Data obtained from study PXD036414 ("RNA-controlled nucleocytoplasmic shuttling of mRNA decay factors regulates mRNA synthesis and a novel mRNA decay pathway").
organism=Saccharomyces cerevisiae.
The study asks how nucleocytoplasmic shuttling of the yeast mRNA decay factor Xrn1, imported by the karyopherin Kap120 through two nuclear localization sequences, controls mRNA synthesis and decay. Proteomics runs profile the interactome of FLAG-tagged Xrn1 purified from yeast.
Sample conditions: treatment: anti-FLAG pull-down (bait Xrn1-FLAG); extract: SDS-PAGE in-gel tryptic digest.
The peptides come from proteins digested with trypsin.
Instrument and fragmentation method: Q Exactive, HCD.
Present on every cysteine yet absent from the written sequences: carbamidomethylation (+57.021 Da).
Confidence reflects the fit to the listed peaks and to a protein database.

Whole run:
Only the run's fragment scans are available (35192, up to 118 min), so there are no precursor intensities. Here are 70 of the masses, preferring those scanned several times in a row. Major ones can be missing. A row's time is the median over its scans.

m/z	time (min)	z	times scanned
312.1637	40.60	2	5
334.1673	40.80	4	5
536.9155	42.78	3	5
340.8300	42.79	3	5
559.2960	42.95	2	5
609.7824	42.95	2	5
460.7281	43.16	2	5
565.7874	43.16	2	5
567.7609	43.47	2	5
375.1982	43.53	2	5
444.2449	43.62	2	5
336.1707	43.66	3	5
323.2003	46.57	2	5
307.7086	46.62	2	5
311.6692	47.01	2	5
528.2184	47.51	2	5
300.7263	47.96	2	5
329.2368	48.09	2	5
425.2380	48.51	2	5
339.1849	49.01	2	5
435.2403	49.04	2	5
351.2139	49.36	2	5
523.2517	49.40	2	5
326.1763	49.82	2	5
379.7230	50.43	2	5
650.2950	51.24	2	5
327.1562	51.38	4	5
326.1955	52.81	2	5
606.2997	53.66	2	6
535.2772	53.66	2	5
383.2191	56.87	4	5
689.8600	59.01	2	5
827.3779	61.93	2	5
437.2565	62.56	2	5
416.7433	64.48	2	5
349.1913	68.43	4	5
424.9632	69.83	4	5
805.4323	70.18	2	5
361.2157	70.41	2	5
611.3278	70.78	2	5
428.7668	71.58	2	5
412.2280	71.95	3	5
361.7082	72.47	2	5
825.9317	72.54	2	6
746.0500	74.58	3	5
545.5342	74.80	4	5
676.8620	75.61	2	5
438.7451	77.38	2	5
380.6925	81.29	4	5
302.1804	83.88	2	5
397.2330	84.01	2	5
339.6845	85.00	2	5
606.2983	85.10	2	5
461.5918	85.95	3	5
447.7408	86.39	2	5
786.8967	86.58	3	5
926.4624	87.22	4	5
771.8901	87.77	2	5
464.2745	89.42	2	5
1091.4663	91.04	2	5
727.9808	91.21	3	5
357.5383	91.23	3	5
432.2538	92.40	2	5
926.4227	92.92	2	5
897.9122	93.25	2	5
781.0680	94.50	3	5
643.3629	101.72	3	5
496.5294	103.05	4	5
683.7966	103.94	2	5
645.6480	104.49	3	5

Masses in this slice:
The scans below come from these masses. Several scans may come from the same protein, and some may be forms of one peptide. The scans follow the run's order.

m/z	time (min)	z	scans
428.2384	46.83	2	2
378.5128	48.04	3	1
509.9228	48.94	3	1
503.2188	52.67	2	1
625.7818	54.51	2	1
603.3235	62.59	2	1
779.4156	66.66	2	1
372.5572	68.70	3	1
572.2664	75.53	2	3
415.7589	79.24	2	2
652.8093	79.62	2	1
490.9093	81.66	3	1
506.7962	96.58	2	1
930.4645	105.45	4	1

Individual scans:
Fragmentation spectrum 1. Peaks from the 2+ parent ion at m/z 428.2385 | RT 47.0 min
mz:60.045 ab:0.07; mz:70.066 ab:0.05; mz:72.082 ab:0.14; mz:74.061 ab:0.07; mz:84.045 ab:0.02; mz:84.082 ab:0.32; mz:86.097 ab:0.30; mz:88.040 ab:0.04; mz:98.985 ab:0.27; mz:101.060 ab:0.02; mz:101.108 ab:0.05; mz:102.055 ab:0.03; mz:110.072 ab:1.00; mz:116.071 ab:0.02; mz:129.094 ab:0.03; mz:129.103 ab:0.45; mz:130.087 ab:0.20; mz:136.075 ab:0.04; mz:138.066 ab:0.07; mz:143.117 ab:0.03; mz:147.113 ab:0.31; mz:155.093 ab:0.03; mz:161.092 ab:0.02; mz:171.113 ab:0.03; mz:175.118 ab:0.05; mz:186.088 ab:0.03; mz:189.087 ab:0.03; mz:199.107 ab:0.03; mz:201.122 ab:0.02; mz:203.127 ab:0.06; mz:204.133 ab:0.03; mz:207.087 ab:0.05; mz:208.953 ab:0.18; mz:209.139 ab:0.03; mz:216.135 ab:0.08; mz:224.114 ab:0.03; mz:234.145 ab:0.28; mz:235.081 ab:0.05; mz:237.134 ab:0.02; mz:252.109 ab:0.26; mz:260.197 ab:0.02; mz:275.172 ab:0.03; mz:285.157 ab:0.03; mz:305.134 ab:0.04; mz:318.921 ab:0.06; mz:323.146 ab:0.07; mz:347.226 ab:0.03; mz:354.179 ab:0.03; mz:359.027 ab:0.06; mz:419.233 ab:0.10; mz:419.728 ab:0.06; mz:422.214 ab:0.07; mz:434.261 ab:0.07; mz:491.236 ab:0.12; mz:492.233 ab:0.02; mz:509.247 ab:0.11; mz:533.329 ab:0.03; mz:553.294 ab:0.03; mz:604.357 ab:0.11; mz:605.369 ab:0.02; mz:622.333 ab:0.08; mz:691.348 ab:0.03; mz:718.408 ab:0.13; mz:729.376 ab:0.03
What each peak is: 147.113 (y1 +K) | 234.145 (y2 +S) | 347.226 (y3 +L) | 434.261 (y4 +S) | 533.329 (y5 +V) | 718.408 (y7 +NA) | 252.109 (b2 +HN) | 323.146 (b3 +A) | 422.214 (b4 +V) | 509.247 (b5 +S) | 622.333 (b6 +L) | 129.103 (y1-18) | 130.087 (y1-17) | 216.135 (y2-18) | 235.081 (b2-17) | 305.134 (b3-18) | 491.236 (b5-18) | 691.348 (b7-18) | 224.114 (a2) | 419.233 (p-18(2+)) | 419.728 (p-17(2+)) | 143.117 (AV-28 internal) | 171.113 (AV internal) | 186.088 (NA internal) | 201.122 (SL internal) | 285.157 (NAV internal) | 60.045 (immonium S) | 72.082 (immonium V) | 84.082 (immonium K-17) | 86.097 (immonium L/I) | 101.108 (immonium K) | 110.072 (immonium H)
Ranking: {"HNAVSLSK": "99%"}
From: Nucleolar GTP-binding protein 1 (NOG1, Q02892)

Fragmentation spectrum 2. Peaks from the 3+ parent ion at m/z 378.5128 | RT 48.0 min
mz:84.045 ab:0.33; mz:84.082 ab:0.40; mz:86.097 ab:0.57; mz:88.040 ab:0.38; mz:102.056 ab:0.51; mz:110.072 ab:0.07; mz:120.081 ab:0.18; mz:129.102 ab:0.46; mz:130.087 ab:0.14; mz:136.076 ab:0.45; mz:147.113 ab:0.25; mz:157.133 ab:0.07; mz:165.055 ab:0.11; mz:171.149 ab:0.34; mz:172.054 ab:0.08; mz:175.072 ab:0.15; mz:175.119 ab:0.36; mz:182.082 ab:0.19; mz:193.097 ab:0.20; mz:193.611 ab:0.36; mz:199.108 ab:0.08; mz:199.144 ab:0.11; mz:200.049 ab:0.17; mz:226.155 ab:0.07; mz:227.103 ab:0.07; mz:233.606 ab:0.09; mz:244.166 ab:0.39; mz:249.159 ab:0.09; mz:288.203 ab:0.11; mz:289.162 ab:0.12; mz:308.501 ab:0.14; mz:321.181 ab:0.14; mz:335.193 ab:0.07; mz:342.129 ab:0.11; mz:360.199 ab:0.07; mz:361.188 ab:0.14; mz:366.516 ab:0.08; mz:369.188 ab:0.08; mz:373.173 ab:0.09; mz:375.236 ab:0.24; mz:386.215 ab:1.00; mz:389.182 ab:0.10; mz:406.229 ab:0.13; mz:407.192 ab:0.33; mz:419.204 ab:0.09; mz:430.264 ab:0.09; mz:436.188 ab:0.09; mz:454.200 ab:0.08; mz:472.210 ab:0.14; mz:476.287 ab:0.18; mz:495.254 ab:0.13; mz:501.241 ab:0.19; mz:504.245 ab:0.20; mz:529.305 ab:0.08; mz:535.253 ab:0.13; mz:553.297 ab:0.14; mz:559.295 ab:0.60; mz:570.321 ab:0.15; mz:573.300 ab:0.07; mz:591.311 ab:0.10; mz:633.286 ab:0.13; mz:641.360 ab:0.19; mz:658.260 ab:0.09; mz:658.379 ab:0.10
What each peak is: 175.119 (y1 +R) | 289.162 (y2 +N) | 386.215 (y3 +P) | 193.611 (y3(2+)) | 501.241 (y4 +D) | 407.192 (b3 +KYD) | 504.245 (b4 +P) | 633.286 (b5 +E) | 369.188 (y3-17) | 389.182 (b3-18) | 342.129 (DPE internal) | 84.045 (immonium E-18) | 84.082 (immonium K-17) | 88.040 (immonium D) | 102.056 (immonium E) | 136.076 (immonium Y)
Ranking: {"KYDPEDPNR": "99%"}
From: Nucleolar GTP-binding protein 1 (NOG1, Q02892)

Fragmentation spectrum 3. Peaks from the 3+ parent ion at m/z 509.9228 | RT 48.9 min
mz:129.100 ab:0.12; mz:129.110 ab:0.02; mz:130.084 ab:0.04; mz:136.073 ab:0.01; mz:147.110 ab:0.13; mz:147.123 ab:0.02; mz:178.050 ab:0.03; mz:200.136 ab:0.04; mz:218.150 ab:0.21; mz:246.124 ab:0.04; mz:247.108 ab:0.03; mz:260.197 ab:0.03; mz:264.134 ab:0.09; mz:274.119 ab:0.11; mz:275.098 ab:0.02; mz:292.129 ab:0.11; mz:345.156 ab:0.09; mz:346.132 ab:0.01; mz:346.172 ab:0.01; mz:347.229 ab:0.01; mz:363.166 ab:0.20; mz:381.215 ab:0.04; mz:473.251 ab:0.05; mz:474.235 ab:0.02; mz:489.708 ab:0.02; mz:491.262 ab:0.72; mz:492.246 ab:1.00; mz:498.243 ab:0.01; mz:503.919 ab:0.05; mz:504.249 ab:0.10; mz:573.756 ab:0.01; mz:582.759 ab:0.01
What each peak is: 147.110 (y1 +K) | 347.229 (y3 +LS) | 489.708 (b9-17(2+)) | 582.759 (b11-17(2+)) | 503.919 (p-18(3+)) | 504.249 (p-17(3+))
Ranking: {"QGESDRHNAVSLSK": "60%"}
From: Nucleolar GTP-binding protein 1 (NOG1, Q02892), if the peptide is right

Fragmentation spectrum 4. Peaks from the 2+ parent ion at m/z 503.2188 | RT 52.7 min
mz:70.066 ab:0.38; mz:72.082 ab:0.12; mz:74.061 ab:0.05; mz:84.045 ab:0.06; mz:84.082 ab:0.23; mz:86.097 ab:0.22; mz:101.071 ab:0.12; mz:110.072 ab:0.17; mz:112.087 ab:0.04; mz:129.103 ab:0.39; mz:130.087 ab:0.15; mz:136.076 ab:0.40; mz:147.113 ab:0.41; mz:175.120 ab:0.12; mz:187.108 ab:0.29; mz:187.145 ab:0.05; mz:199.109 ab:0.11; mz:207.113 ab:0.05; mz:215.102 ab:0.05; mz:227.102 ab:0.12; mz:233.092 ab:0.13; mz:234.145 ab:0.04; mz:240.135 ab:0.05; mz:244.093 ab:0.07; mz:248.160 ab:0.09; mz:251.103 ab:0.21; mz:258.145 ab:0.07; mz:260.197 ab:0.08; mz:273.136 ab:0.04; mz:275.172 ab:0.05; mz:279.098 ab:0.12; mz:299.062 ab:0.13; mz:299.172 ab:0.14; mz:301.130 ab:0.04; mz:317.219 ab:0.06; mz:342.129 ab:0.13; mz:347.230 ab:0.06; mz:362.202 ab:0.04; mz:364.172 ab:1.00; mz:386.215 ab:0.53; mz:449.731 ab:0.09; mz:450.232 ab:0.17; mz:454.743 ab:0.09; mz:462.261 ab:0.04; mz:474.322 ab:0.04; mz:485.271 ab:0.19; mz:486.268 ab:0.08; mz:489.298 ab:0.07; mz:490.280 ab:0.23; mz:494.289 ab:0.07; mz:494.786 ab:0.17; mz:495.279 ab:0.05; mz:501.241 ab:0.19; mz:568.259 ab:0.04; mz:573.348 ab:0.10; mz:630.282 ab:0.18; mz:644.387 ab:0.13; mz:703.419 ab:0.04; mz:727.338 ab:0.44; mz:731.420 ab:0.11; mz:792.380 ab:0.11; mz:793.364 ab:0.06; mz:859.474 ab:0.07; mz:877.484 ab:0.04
Compared with scan 2, this peptide measures about 128.09 Da lighter. Shared peaks include scan 2's y1, y3 and y4. Shifted by that mass: scan 2's b3 to 279.098 (b2 here).
What each peak is: 175.120 (y1 +R) | 386.215 (y3 +PN) | 501.241 (y4 +D) | 630.282 (y5 +E) | 727.338 (y6 +P) | 364.172 (y6(2+)) | 279.098 (b2 +YD) | 251.103 (a2) | 342.129 (DPE internal) | 70.066 (immonium P) | 84.045 (immonium E-18) | 112.087 (immonium R-17) | 136.076 (immonium Y)
Ranking: {"YDPEDPNR": "98%"}
From: Nucleolar GTP-binding protein 1 (NOG1, Q02892)

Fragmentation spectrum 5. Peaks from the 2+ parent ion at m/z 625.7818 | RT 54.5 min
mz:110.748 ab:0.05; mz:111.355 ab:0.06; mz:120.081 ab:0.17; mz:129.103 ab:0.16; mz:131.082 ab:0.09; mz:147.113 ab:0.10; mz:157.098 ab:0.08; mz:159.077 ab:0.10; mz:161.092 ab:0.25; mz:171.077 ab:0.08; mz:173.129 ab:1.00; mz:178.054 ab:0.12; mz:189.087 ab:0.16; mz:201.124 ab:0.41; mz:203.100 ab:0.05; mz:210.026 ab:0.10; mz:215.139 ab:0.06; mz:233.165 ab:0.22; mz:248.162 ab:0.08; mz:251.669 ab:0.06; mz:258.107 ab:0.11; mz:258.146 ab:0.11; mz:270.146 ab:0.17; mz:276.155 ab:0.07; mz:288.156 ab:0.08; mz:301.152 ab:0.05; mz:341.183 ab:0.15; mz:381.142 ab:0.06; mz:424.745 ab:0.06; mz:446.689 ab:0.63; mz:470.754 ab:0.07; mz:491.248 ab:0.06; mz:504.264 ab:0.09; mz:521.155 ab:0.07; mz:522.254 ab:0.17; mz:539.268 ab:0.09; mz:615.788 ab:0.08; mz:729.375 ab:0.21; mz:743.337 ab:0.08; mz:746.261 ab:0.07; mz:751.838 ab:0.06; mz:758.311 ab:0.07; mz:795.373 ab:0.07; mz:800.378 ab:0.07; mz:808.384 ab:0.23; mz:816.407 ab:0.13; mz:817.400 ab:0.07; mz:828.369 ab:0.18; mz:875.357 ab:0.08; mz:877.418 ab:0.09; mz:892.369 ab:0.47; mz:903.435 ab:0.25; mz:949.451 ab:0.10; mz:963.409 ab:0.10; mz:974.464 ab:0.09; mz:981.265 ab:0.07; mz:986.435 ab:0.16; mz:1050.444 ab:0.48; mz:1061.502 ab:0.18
What each peak is: 147.113 (y1 +K) | 276.155 (y2 +E) | 892.369 (y7) | 446.689 (y7(2+)) | 963.409 (y8 +A) | 1050.444 (y9 +S) | 201.124 (b2 +SI) | 288.156 (b3 +S) | 129.103 (y1-18) | 258.146 (y2-18) | 828.369 (y7-64) | 270.146 (b3-18) | 341.183 (b4-18) | 173.129 (a2) | 131.082 (SA-28 internal) | 159.077 (SA internal)
Ranking: {"SISAPM[Oxidation]ENEEK": "99%"}
From: Serine/threonine-protein kinase GIN4 (GIN4, Q12263)

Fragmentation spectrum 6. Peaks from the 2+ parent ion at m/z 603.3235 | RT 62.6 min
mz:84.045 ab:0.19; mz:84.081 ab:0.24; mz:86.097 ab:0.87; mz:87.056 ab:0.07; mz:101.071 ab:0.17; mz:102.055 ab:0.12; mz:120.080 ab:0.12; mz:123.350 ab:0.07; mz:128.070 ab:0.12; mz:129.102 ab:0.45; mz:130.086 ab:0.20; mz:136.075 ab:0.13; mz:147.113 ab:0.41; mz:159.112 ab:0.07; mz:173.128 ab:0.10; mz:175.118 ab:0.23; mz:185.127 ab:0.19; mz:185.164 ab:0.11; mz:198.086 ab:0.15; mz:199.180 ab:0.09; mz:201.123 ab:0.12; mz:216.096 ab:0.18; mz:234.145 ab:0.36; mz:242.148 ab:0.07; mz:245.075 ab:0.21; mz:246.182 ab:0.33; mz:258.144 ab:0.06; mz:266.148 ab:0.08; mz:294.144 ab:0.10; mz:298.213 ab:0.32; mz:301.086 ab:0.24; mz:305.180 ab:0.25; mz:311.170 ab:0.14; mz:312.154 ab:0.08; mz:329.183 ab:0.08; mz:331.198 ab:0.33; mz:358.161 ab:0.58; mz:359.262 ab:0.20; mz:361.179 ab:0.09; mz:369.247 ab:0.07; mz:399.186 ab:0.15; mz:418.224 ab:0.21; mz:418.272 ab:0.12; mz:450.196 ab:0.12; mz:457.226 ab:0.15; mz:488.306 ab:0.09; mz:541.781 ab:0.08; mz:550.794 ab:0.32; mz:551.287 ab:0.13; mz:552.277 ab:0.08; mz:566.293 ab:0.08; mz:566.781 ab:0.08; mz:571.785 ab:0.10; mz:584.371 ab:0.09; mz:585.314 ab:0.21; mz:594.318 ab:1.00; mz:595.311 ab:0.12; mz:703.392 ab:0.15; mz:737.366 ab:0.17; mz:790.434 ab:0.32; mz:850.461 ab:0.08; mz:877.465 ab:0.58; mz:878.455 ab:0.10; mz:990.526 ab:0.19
What each peak is: 147.113 (y1 +K) | 234.145 (y2 +S) | 331.198 (y3 +P) | 418.224 (y4 +S) | 703.392 (y7 +VSV) | 790.434 (y8 +S) | 877.465 (y9 +S) | 216.096 (b2 +QS) | 329.183 (b3 +I) | 129.102 (y1-18) | 130.086 (y1-17) | 198.086 (b2-18) | 311.170 (b3-18) | 312.154 (b3-17) | 399.186 (b4-17) | 101.071 (a1) | 594.318 (p-18(2+)) | 173.128 (SI-28 internal) | 201.123 (SI internal) | 84.045 (immonium Q-17) | 84.081 (immonium K-17) | 86.097 (immonium L/I)
Ranking: {"QSISSVSVSPSK": "99%"}
From: Serine/threonine-protein kinase GIN4 (GIN4, Q12263)

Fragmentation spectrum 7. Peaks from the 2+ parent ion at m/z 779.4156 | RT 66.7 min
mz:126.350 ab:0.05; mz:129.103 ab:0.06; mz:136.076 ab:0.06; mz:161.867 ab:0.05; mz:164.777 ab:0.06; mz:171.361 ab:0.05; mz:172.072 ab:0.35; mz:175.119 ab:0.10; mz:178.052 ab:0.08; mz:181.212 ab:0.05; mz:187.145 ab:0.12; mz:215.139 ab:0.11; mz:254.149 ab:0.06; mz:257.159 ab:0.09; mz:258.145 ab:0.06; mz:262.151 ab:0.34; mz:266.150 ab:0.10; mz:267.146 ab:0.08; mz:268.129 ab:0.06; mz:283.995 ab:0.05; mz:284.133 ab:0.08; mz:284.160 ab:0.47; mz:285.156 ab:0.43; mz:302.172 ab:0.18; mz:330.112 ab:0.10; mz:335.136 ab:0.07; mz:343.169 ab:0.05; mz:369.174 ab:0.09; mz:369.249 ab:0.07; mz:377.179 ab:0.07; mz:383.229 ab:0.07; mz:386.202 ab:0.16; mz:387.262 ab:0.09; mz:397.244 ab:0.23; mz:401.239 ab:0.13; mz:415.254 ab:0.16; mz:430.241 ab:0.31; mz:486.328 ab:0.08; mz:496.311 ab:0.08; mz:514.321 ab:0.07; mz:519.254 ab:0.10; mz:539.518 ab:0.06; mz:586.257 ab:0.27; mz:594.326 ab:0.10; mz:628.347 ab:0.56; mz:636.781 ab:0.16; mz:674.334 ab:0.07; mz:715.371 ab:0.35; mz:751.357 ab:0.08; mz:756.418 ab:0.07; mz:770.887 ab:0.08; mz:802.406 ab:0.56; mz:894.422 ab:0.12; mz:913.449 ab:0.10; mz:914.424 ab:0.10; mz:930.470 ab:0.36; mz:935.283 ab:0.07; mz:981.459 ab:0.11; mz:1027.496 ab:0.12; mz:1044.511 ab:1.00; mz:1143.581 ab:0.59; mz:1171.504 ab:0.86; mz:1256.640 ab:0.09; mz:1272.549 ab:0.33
What each peak is: 175.119 (y1 +R) | 262.151 (y2 +S) | 430.241 (y4 +PA) | 628.347 (y6 +PT) | 715.371 (y7 +S) | 802.406 (y8 +S) | 930.470 (y9 +Q) | 1044.511 (y10 +N) | 1143.581 (y11 +V) | 1256.640 (y12 +I) | 302.172 (b3 +LST) | 415.254 (b4 +I) | 514.321 (b5 +V) | 756.418 (b7 +NQ) | 1027.496 (y10-17) | 284.160 (b3-18) | 397.244 (b4-18) | 496.311 (b5-18) | 913.449 (b9-17) | 387.262 (a4) | 486.328 (a5) | 770.887 (p-17(2+)) | 187.145 (TI-28 internal) | 215.139 (TI internal) | 401.239 (STIV internal)
Ranking: {"LSTIVNQSSPTPASR": "99%"}
From: Serine/threonine-protein kinase GIN4 (GIN4, Q12263)

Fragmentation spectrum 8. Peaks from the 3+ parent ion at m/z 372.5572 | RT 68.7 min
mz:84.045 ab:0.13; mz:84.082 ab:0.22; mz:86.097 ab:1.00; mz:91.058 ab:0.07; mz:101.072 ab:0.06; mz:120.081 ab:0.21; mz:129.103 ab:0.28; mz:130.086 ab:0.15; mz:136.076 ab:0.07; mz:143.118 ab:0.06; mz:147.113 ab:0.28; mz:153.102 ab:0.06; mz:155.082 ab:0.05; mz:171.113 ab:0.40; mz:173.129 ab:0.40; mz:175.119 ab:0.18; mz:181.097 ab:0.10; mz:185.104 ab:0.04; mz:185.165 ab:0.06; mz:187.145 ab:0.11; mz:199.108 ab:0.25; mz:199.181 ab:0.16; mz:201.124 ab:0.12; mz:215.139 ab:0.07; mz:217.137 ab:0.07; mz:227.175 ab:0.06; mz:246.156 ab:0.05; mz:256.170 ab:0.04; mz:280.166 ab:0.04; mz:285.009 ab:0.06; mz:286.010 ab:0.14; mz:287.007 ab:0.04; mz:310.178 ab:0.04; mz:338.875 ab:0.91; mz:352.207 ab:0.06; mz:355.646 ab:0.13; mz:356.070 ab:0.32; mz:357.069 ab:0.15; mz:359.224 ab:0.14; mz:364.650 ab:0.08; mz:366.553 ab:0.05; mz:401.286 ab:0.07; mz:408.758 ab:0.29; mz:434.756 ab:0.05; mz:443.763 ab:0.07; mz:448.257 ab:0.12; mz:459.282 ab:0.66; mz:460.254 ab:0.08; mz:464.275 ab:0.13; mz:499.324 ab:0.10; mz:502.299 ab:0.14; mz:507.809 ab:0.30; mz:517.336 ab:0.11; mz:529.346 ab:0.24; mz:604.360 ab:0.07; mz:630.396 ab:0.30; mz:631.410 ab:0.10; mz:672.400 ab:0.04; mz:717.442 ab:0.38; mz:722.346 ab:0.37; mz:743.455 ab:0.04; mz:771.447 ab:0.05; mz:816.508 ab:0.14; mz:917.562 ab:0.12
What each peak is: 147.113 (y1 +K) | 448.257 (y4 +PGF) | 604.360 (y5 +R) | 717.442 (y6 +I) | 359.224 (y6(2+)) | 816.508 (y7 +V) | 408.758 (y7(2+)) | 917.562 (y8 +T) | 459.282 (y8(2+)) | 507.809 (y9(2+) +P) | 338.875 (y9(3+)) | 199.108 (b2 +TP) | 129.103 (y1-18) | 130.086 (y1-17) | 181.097 (b2-18) | 171.113 (a2) | 366.553 (p-18(3+)) | 155.082 (PG internal) | 173.129 (TV-28 internal) | 201.124 (TV internal) | 84.082 (immonium K-17) | 86.097 (immonium L/I) | 120.081 (immonium F)
Ranking: {"TPTVIRPGFK": "99%"}
From: Nucleolar GTP-binding protein 1 (NOG1, Q02892)

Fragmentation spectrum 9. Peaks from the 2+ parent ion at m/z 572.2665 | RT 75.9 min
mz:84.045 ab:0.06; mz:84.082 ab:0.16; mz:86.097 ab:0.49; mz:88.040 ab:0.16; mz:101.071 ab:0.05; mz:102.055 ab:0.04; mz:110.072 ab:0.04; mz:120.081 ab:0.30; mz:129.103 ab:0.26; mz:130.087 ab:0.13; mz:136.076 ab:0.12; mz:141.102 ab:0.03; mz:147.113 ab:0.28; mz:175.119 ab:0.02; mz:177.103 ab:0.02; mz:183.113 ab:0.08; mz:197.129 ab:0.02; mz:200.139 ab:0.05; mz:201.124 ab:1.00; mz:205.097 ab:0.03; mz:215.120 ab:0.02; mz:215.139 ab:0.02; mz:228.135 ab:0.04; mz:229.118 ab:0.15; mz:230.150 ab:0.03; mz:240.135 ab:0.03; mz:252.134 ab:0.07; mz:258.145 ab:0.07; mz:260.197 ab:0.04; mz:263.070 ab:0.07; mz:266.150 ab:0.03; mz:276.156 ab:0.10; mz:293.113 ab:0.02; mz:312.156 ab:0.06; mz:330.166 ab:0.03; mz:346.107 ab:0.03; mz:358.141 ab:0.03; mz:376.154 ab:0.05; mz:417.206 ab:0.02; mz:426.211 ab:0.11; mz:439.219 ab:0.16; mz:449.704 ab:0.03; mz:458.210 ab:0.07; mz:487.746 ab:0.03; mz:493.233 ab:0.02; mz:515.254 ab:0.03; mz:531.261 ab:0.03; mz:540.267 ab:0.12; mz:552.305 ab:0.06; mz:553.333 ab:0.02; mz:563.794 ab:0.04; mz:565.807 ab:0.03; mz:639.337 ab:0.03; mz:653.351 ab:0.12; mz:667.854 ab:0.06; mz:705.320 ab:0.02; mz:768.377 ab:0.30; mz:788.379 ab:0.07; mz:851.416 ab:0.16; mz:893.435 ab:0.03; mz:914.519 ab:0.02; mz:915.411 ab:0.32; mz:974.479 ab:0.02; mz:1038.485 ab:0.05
What each peak is: 147.113 (y1 +K) | 276.156 (y2 +E) | 439.219 (y3 +Y) | 552.305 (y4 +L) | 653.351 (y5 +T) | 768.377 (y6 +D) | 915.411 (y7 +M[Oxidation]) | 458.210 (y7(2+)) | 229.118 (b2 +DL) | 376.154 (b3 +M[Oxidation]) | 705.320 (b6 +DTL) | 129.103 (y1-18) | 130.087 (y1-17) | 258.145 (y2-18) | 851.416 (y7-64) | 426.211 (y7-64(2+)) | 312.156 (b3-64) | 358.141 (b3-18) | 88.040 (a1) | 201.124 (a2) | 540.267 (p-64(2+)) | 197.129 (TL-18 internal) | 215.139 (TL internal) | 263.070 (M[Oxidation]D internal) | 293.113 (YE internal) | 330.166 (DTL internal) | 493.233 (DTLY internal) | 84.045 (immonium E-18) | 84.082 (immonium K-17) | 86.097 (immonium L/I) | 102.055 (immonium E) | 136.076 (immonium Y)
Ranking: {"DLM[Oxidation]DTLYEK": "99%"}
From: Nucleolar GTP-binding protein 1 (NOG1, Q02892)

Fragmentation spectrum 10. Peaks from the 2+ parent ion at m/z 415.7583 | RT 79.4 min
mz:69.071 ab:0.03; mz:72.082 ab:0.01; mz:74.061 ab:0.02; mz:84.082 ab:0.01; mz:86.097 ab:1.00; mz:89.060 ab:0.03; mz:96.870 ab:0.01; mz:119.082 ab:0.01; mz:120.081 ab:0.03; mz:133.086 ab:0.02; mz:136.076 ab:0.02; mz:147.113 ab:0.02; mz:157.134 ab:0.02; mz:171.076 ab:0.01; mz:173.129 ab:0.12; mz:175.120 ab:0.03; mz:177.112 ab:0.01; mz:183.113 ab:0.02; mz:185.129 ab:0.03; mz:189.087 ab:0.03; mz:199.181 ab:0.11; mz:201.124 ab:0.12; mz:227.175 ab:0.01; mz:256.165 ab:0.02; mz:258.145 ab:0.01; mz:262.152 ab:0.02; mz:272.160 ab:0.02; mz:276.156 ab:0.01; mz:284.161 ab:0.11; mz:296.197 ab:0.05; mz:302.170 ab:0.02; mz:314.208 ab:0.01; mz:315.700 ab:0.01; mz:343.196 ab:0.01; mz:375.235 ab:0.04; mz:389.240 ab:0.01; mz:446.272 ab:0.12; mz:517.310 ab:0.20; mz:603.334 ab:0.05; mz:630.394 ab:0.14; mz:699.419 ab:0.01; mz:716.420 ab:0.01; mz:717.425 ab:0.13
What each peak is: 175.120 (y1 +R) | 262.152 (y2 +S) | 375.235 (y3 +I) | 446.272 (y4 +A) | 517.310 (y5 +A) | 630.394 (y6 +L) | 315.700 (y6(2+)) | 717.425 (y7 +S) | 201.124 (b2 +IS) | 314.208 (b3 +L) | 699.419 (y7-18) | 183.113 (b2-18) | 296.197 (b3-18) | 173.129 (a2) | 157.134 (LA-28 internal) | 185.129 (LA internal) | 256.165 (LAA internal) | 272.160 (SLA internal) | 343.196 (SLAA internal) | 86.097 (immonium L/I)
Ranking: {"ISLAAISR": "99%"}
From: Nucleolar GTP-binding protein 1 (NOG1, Q02892)

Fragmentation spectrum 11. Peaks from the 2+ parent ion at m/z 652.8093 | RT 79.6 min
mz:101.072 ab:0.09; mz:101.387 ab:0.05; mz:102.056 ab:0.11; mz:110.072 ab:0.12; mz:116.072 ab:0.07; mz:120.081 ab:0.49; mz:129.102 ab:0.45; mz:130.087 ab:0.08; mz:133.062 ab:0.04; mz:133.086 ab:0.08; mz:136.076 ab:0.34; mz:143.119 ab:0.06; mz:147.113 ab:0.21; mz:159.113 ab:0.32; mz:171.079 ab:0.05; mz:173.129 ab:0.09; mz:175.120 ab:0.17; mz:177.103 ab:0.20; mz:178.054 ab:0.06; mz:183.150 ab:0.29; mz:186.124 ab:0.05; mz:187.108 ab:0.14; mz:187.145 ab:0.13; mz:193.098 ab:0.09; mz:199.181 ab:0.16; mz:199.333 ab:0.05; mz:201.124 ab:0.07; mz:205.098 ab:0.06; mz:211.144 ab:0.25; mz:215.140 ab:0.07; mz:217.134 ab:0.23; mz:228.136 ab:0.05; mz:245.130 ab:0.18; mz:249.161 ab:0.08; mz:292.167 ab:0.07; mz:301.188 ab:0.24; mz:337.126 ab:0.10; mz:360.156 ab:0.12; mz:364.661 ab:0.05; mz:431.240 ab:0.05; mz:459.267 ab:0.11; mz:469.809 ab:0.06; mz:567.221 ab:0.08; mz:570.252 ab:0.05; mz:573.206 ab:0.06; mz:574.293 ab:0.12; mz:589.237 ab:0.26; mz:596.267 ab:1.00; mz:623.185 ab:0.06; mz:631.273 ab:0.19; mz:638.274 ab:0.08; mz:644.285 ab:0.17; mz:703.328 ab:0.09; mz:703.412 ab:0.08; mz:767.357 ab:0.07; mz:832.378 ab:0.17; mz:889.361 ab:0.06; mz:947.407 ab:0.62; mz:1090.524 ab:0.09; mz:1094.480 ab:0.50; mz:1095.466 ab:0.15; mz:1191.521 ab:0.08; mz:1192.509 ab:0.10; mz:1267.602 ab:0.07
What each peak is: 175.120 (y1 +R) | 459.267 (y4 +GNI) | 574.293 (y5 +D) | 832.378 (y7 +EE) | 947.407 (y8 +D) | 1094.480 (y9 +F) | 1191.521 (y10 +P) | 596.267 (y10(2+)) | 211.144 (b2 +LP) | 183.150 (a2) | 217.134 (PF-28 internal) | 228.136 (NI internal) | 245.130 (PF internal) | 360.156 (PFD internal) | 102.056 (immonium E) | 120.081 (immonium F)
Ranking: {"LPFDEEDGNIR": "99%"}
From: Serine/threonine-protein kinase GIN4 (GIN4, Q12263)

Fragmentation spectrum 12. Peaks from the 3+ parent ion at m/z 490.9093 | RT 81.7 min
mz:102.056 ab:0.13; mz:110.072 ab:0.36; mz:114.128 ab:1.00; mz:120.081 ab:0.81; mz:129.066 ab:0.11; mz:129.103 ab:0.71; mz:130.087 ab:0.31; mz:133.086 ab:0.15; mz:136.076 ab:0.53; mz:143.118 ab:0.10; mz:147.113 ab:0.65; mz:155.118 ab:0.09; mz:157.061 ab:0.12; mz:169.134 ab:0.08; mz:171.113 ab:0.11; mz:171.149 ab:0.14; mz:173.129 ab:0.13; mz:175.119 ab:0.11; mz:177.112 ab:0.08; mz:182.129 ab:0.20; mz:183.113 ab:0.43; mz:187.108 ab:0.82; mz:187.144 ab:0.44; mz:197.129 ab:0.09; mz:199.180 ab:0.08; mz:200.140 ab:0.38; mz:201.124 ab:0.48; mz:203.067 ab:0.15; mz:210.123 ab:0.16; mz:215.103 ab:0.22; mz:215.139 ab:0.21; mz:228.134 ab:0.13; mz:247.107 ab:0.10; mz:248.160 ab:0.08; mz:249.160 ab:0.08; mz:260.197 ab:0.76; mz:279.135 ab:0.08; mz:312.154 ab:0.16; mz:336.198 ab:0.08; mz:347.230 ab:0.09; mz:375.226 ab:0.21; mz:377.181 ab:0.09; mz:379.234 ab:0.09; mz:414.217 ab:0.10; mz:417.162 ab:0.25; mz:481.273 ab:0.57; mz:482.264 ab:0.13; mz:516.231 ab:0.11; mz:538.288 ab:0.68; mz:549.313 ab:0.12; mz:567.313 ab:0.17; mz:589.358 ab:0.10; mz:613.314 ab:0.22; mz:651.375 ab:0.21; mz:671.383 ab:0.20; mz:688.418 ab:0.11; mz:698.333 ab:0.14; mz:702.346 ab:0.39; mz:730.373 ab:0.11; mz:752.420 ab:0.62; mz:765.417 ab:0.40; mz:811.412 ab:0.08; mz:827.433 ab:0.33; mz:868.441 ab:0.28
What each peak is: 147.113 (y1 +K) | 248.160 (y2 +T) | 567.313 (y5 +AFT) | 730.373 (y6 +Y) | 827.433 (y7 +P) | 414.217 (y7(2+)) | 203.067 (b2 +SD) | 417.162 (b4 +VD) | 516.231 (b5 +V) | 129.103 (y1-18) | 130.087 (y1-17) | 120.081 (immonium F) | 136.076 (immonium Y)
Ranking: {"SDVDVQPYAFTTK": "99%"}
From: Nucleolar GTP-binding protein 1 (NOG1, Q02892)

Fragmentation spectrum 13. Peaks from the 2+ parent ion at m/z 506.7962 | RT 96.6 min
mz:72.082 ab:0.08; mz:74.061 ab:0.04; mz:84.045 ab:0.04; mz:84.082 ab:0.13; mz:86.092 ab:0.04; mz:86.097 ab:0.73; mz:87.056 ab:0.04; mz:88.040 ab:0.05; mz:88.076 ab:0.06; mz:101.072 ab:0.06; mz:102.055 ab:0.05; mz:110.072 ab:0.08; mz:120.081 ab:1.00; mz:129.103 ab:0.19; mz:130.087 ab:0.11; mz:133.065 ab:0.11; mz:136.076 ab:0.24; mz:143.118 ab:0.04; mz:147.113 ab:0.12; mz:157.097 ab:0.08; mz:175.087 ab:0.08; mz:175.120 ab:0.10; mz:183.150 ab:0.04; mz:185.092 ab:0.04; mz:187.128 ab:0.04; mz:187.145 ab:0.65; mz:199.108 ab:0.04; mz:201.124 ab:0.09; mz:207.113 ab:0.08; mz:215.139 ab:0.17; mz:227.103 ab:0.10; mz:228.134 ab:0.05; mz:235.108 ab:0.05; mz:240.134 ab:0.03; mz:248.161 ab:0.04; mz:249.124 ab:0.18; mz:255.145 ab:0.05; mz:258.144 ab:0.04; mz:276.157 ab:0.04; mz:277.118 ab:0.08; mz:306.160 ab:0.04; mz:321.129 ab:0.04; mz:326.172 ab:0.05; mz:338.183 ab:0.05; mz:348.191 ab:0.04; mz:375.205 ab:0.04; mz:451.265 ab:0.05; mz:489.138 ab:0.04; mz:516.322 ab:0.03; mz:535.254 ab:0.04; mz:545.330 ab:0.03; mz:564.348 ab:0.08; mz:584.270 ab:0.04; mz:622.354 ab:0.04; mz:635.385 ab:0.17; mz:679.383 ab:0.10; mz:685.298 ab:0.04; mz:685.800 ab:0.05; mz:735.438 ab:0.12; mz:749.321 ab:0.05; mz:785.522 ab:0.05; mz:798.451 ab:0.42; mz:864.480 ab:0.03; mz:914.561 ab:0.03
What each peak is: 175.120 (y1 +R) | 338.183 (y2 +Y) | 451.265 (y3 +L) | 564.348 (y4 +L) | 635.385 (y5 +A) | 798.451 (y6 +Y) | 215.139 (b2 +TL) | 74.061 (a1) | 187.145 (a2) | 348.191 (LYA internal) | 86.097 (immonium L/I) | 136.076 (immonium Y)
Ranking: {"TLYALLYR": "99%"}
From: Serine/threonine-protein kinase GIN4 (GIN4, Q12263)

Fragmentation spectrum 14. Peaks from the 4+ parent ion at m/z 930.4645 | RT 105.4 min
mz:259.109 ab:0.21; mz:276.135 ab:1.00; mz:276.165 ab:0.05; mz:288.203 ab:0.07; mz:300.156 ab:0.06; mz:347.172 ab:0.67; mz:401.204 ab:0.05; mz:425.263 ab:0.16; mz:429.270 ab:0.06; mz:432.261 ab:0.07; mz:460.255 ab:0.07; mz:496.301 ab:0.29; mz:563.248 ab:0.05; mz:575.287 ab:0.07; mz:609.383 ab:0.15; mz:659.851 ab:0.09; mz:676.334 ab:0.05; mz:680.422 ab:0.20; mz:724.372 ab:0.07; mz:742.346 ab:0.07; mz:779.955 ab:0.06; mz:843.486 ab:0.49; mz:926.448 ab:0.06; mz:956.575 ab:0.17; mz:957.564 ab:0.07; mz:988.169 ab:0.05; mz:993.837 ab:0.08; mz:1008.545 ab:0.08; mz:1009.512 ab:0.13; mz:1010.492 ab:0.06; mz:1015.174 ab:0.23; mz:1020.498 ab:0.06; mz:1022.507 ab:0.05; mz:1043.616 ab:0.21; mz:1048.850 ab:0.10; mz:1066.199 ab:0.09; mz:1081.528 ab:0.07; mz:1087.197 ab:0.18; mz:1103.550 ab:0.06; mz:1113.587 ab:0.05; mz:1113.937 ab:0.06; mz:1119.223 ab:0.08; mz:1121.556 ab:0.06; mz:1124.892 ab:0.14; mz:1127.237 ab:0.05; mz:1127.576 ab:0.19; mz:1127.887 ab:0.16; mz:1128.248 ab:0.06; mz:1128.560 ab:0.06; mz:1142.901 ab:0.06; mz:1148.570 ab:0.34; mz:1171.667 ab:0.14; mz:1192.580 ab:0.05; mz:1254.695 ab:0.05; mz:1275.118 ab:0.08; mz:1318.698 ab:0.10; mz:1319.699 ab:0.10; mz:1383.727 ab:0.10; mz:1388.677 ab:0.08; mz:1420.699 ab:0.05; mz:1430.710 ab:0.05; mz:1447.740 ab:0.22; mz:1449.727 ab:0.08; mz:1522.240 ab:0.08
What each peak is: 288.203 (y2 +LR) | 425.263 (y3 +H) | 496.301 (y4 +A) | 609.383 (y5 +I) | 680.422 (y6 +A) | 843.486 (y7 +Y) | 956.575 (y8 +I) | 1171.667 (y10 +QS) | 1318.698 (y11 +M[Oxidation]) | 659.851 (y11(2+)) | 1447.740 (y12 +E) | 724.372 (y12(2+)) | 1388.677 (y23(2+)) | 1015.174 (y26(3+) +PGI) | 1048.850 (y27(3+) +T) | 1087.197 (y28(3+) +D) | 1124.892 (y29(3+) +I) | 1148.570 (y30(3+) +A) | 276.135 (b2 +FQ) | 347.172 (b3 +A) | 460.255 (b4 +I) | 575.287 (b5 +D) | 676.334 (b6 +T) | 1254.695 (y11-64) | 1430.710 (y12-17) | 259.109 (b2-17) | 432.261 (a4) | 300.156 (AID internal) | 401.204 (AIDT internal) | 1319.699 (y11 13C)
Ranking: {"FQAIDTPGILDRPTEEM[Oxidation]NNIEM[Oxidation]QSIYAIAHLR": "99%"}
From: Nucleolar GTP-binding protein 1 (NOG1, Q02892)

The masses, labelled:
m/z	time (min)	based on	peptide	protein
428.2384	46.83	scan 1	HNAVSLSK	NOG1
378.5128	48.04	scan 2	KYDPEDPNR	NOG1
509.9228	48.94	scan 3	QGESDRHNAVSLSK (uncertain)	NOG1, if the peptide is right
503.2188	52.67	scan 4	YDPEDPNR	NOG1
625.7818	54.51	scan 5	SISAPM[Oxidation]ENEEK	GIN4
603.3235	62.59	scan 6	QSISSVSVSPSK	GIN4
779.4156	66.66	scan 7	LSTIVNQSSPTPASR	GIN4
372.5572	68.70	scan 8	TPTVIRPGFK	NOG1
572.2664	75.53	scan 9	DLM[Oxidation]DTLYEK	NOG1
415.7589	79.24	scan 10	ISLAAISR	NOG1
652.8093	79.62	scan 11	LPFDEEDGNIR	GIN4
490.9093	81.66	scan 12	SDVDVQPYAFTTK	NOG1
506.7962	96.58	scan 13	TLYALLYR	GIN4
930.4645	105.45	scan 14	FQAIDTPGILDRPTEEM[Oxidation]NNIEM[Oxidation]QSIYAIAHLR	NOG1

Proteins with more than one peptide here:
- Scans 1, 2, 4, 8, 9, 10, 12 and 14: 8 peptides of Nucleolar GTP-binding protein 1 (NOG1, Q02892). These scans cover residues 29-38, 80-88, 93-100, 190-202, 216-247, 387-395 and 625-632 of its 647 residues. Scan 3 may belong here too.
- Scans 5, 6, 7, 11 and 13: 5 peptides of Serine/threonine-protein kinase GIN4 (GIN4, Q12263). These scans cover residues 229-239, 355-362, 381-392, 452-466 and 637-647 of its 1142 residues.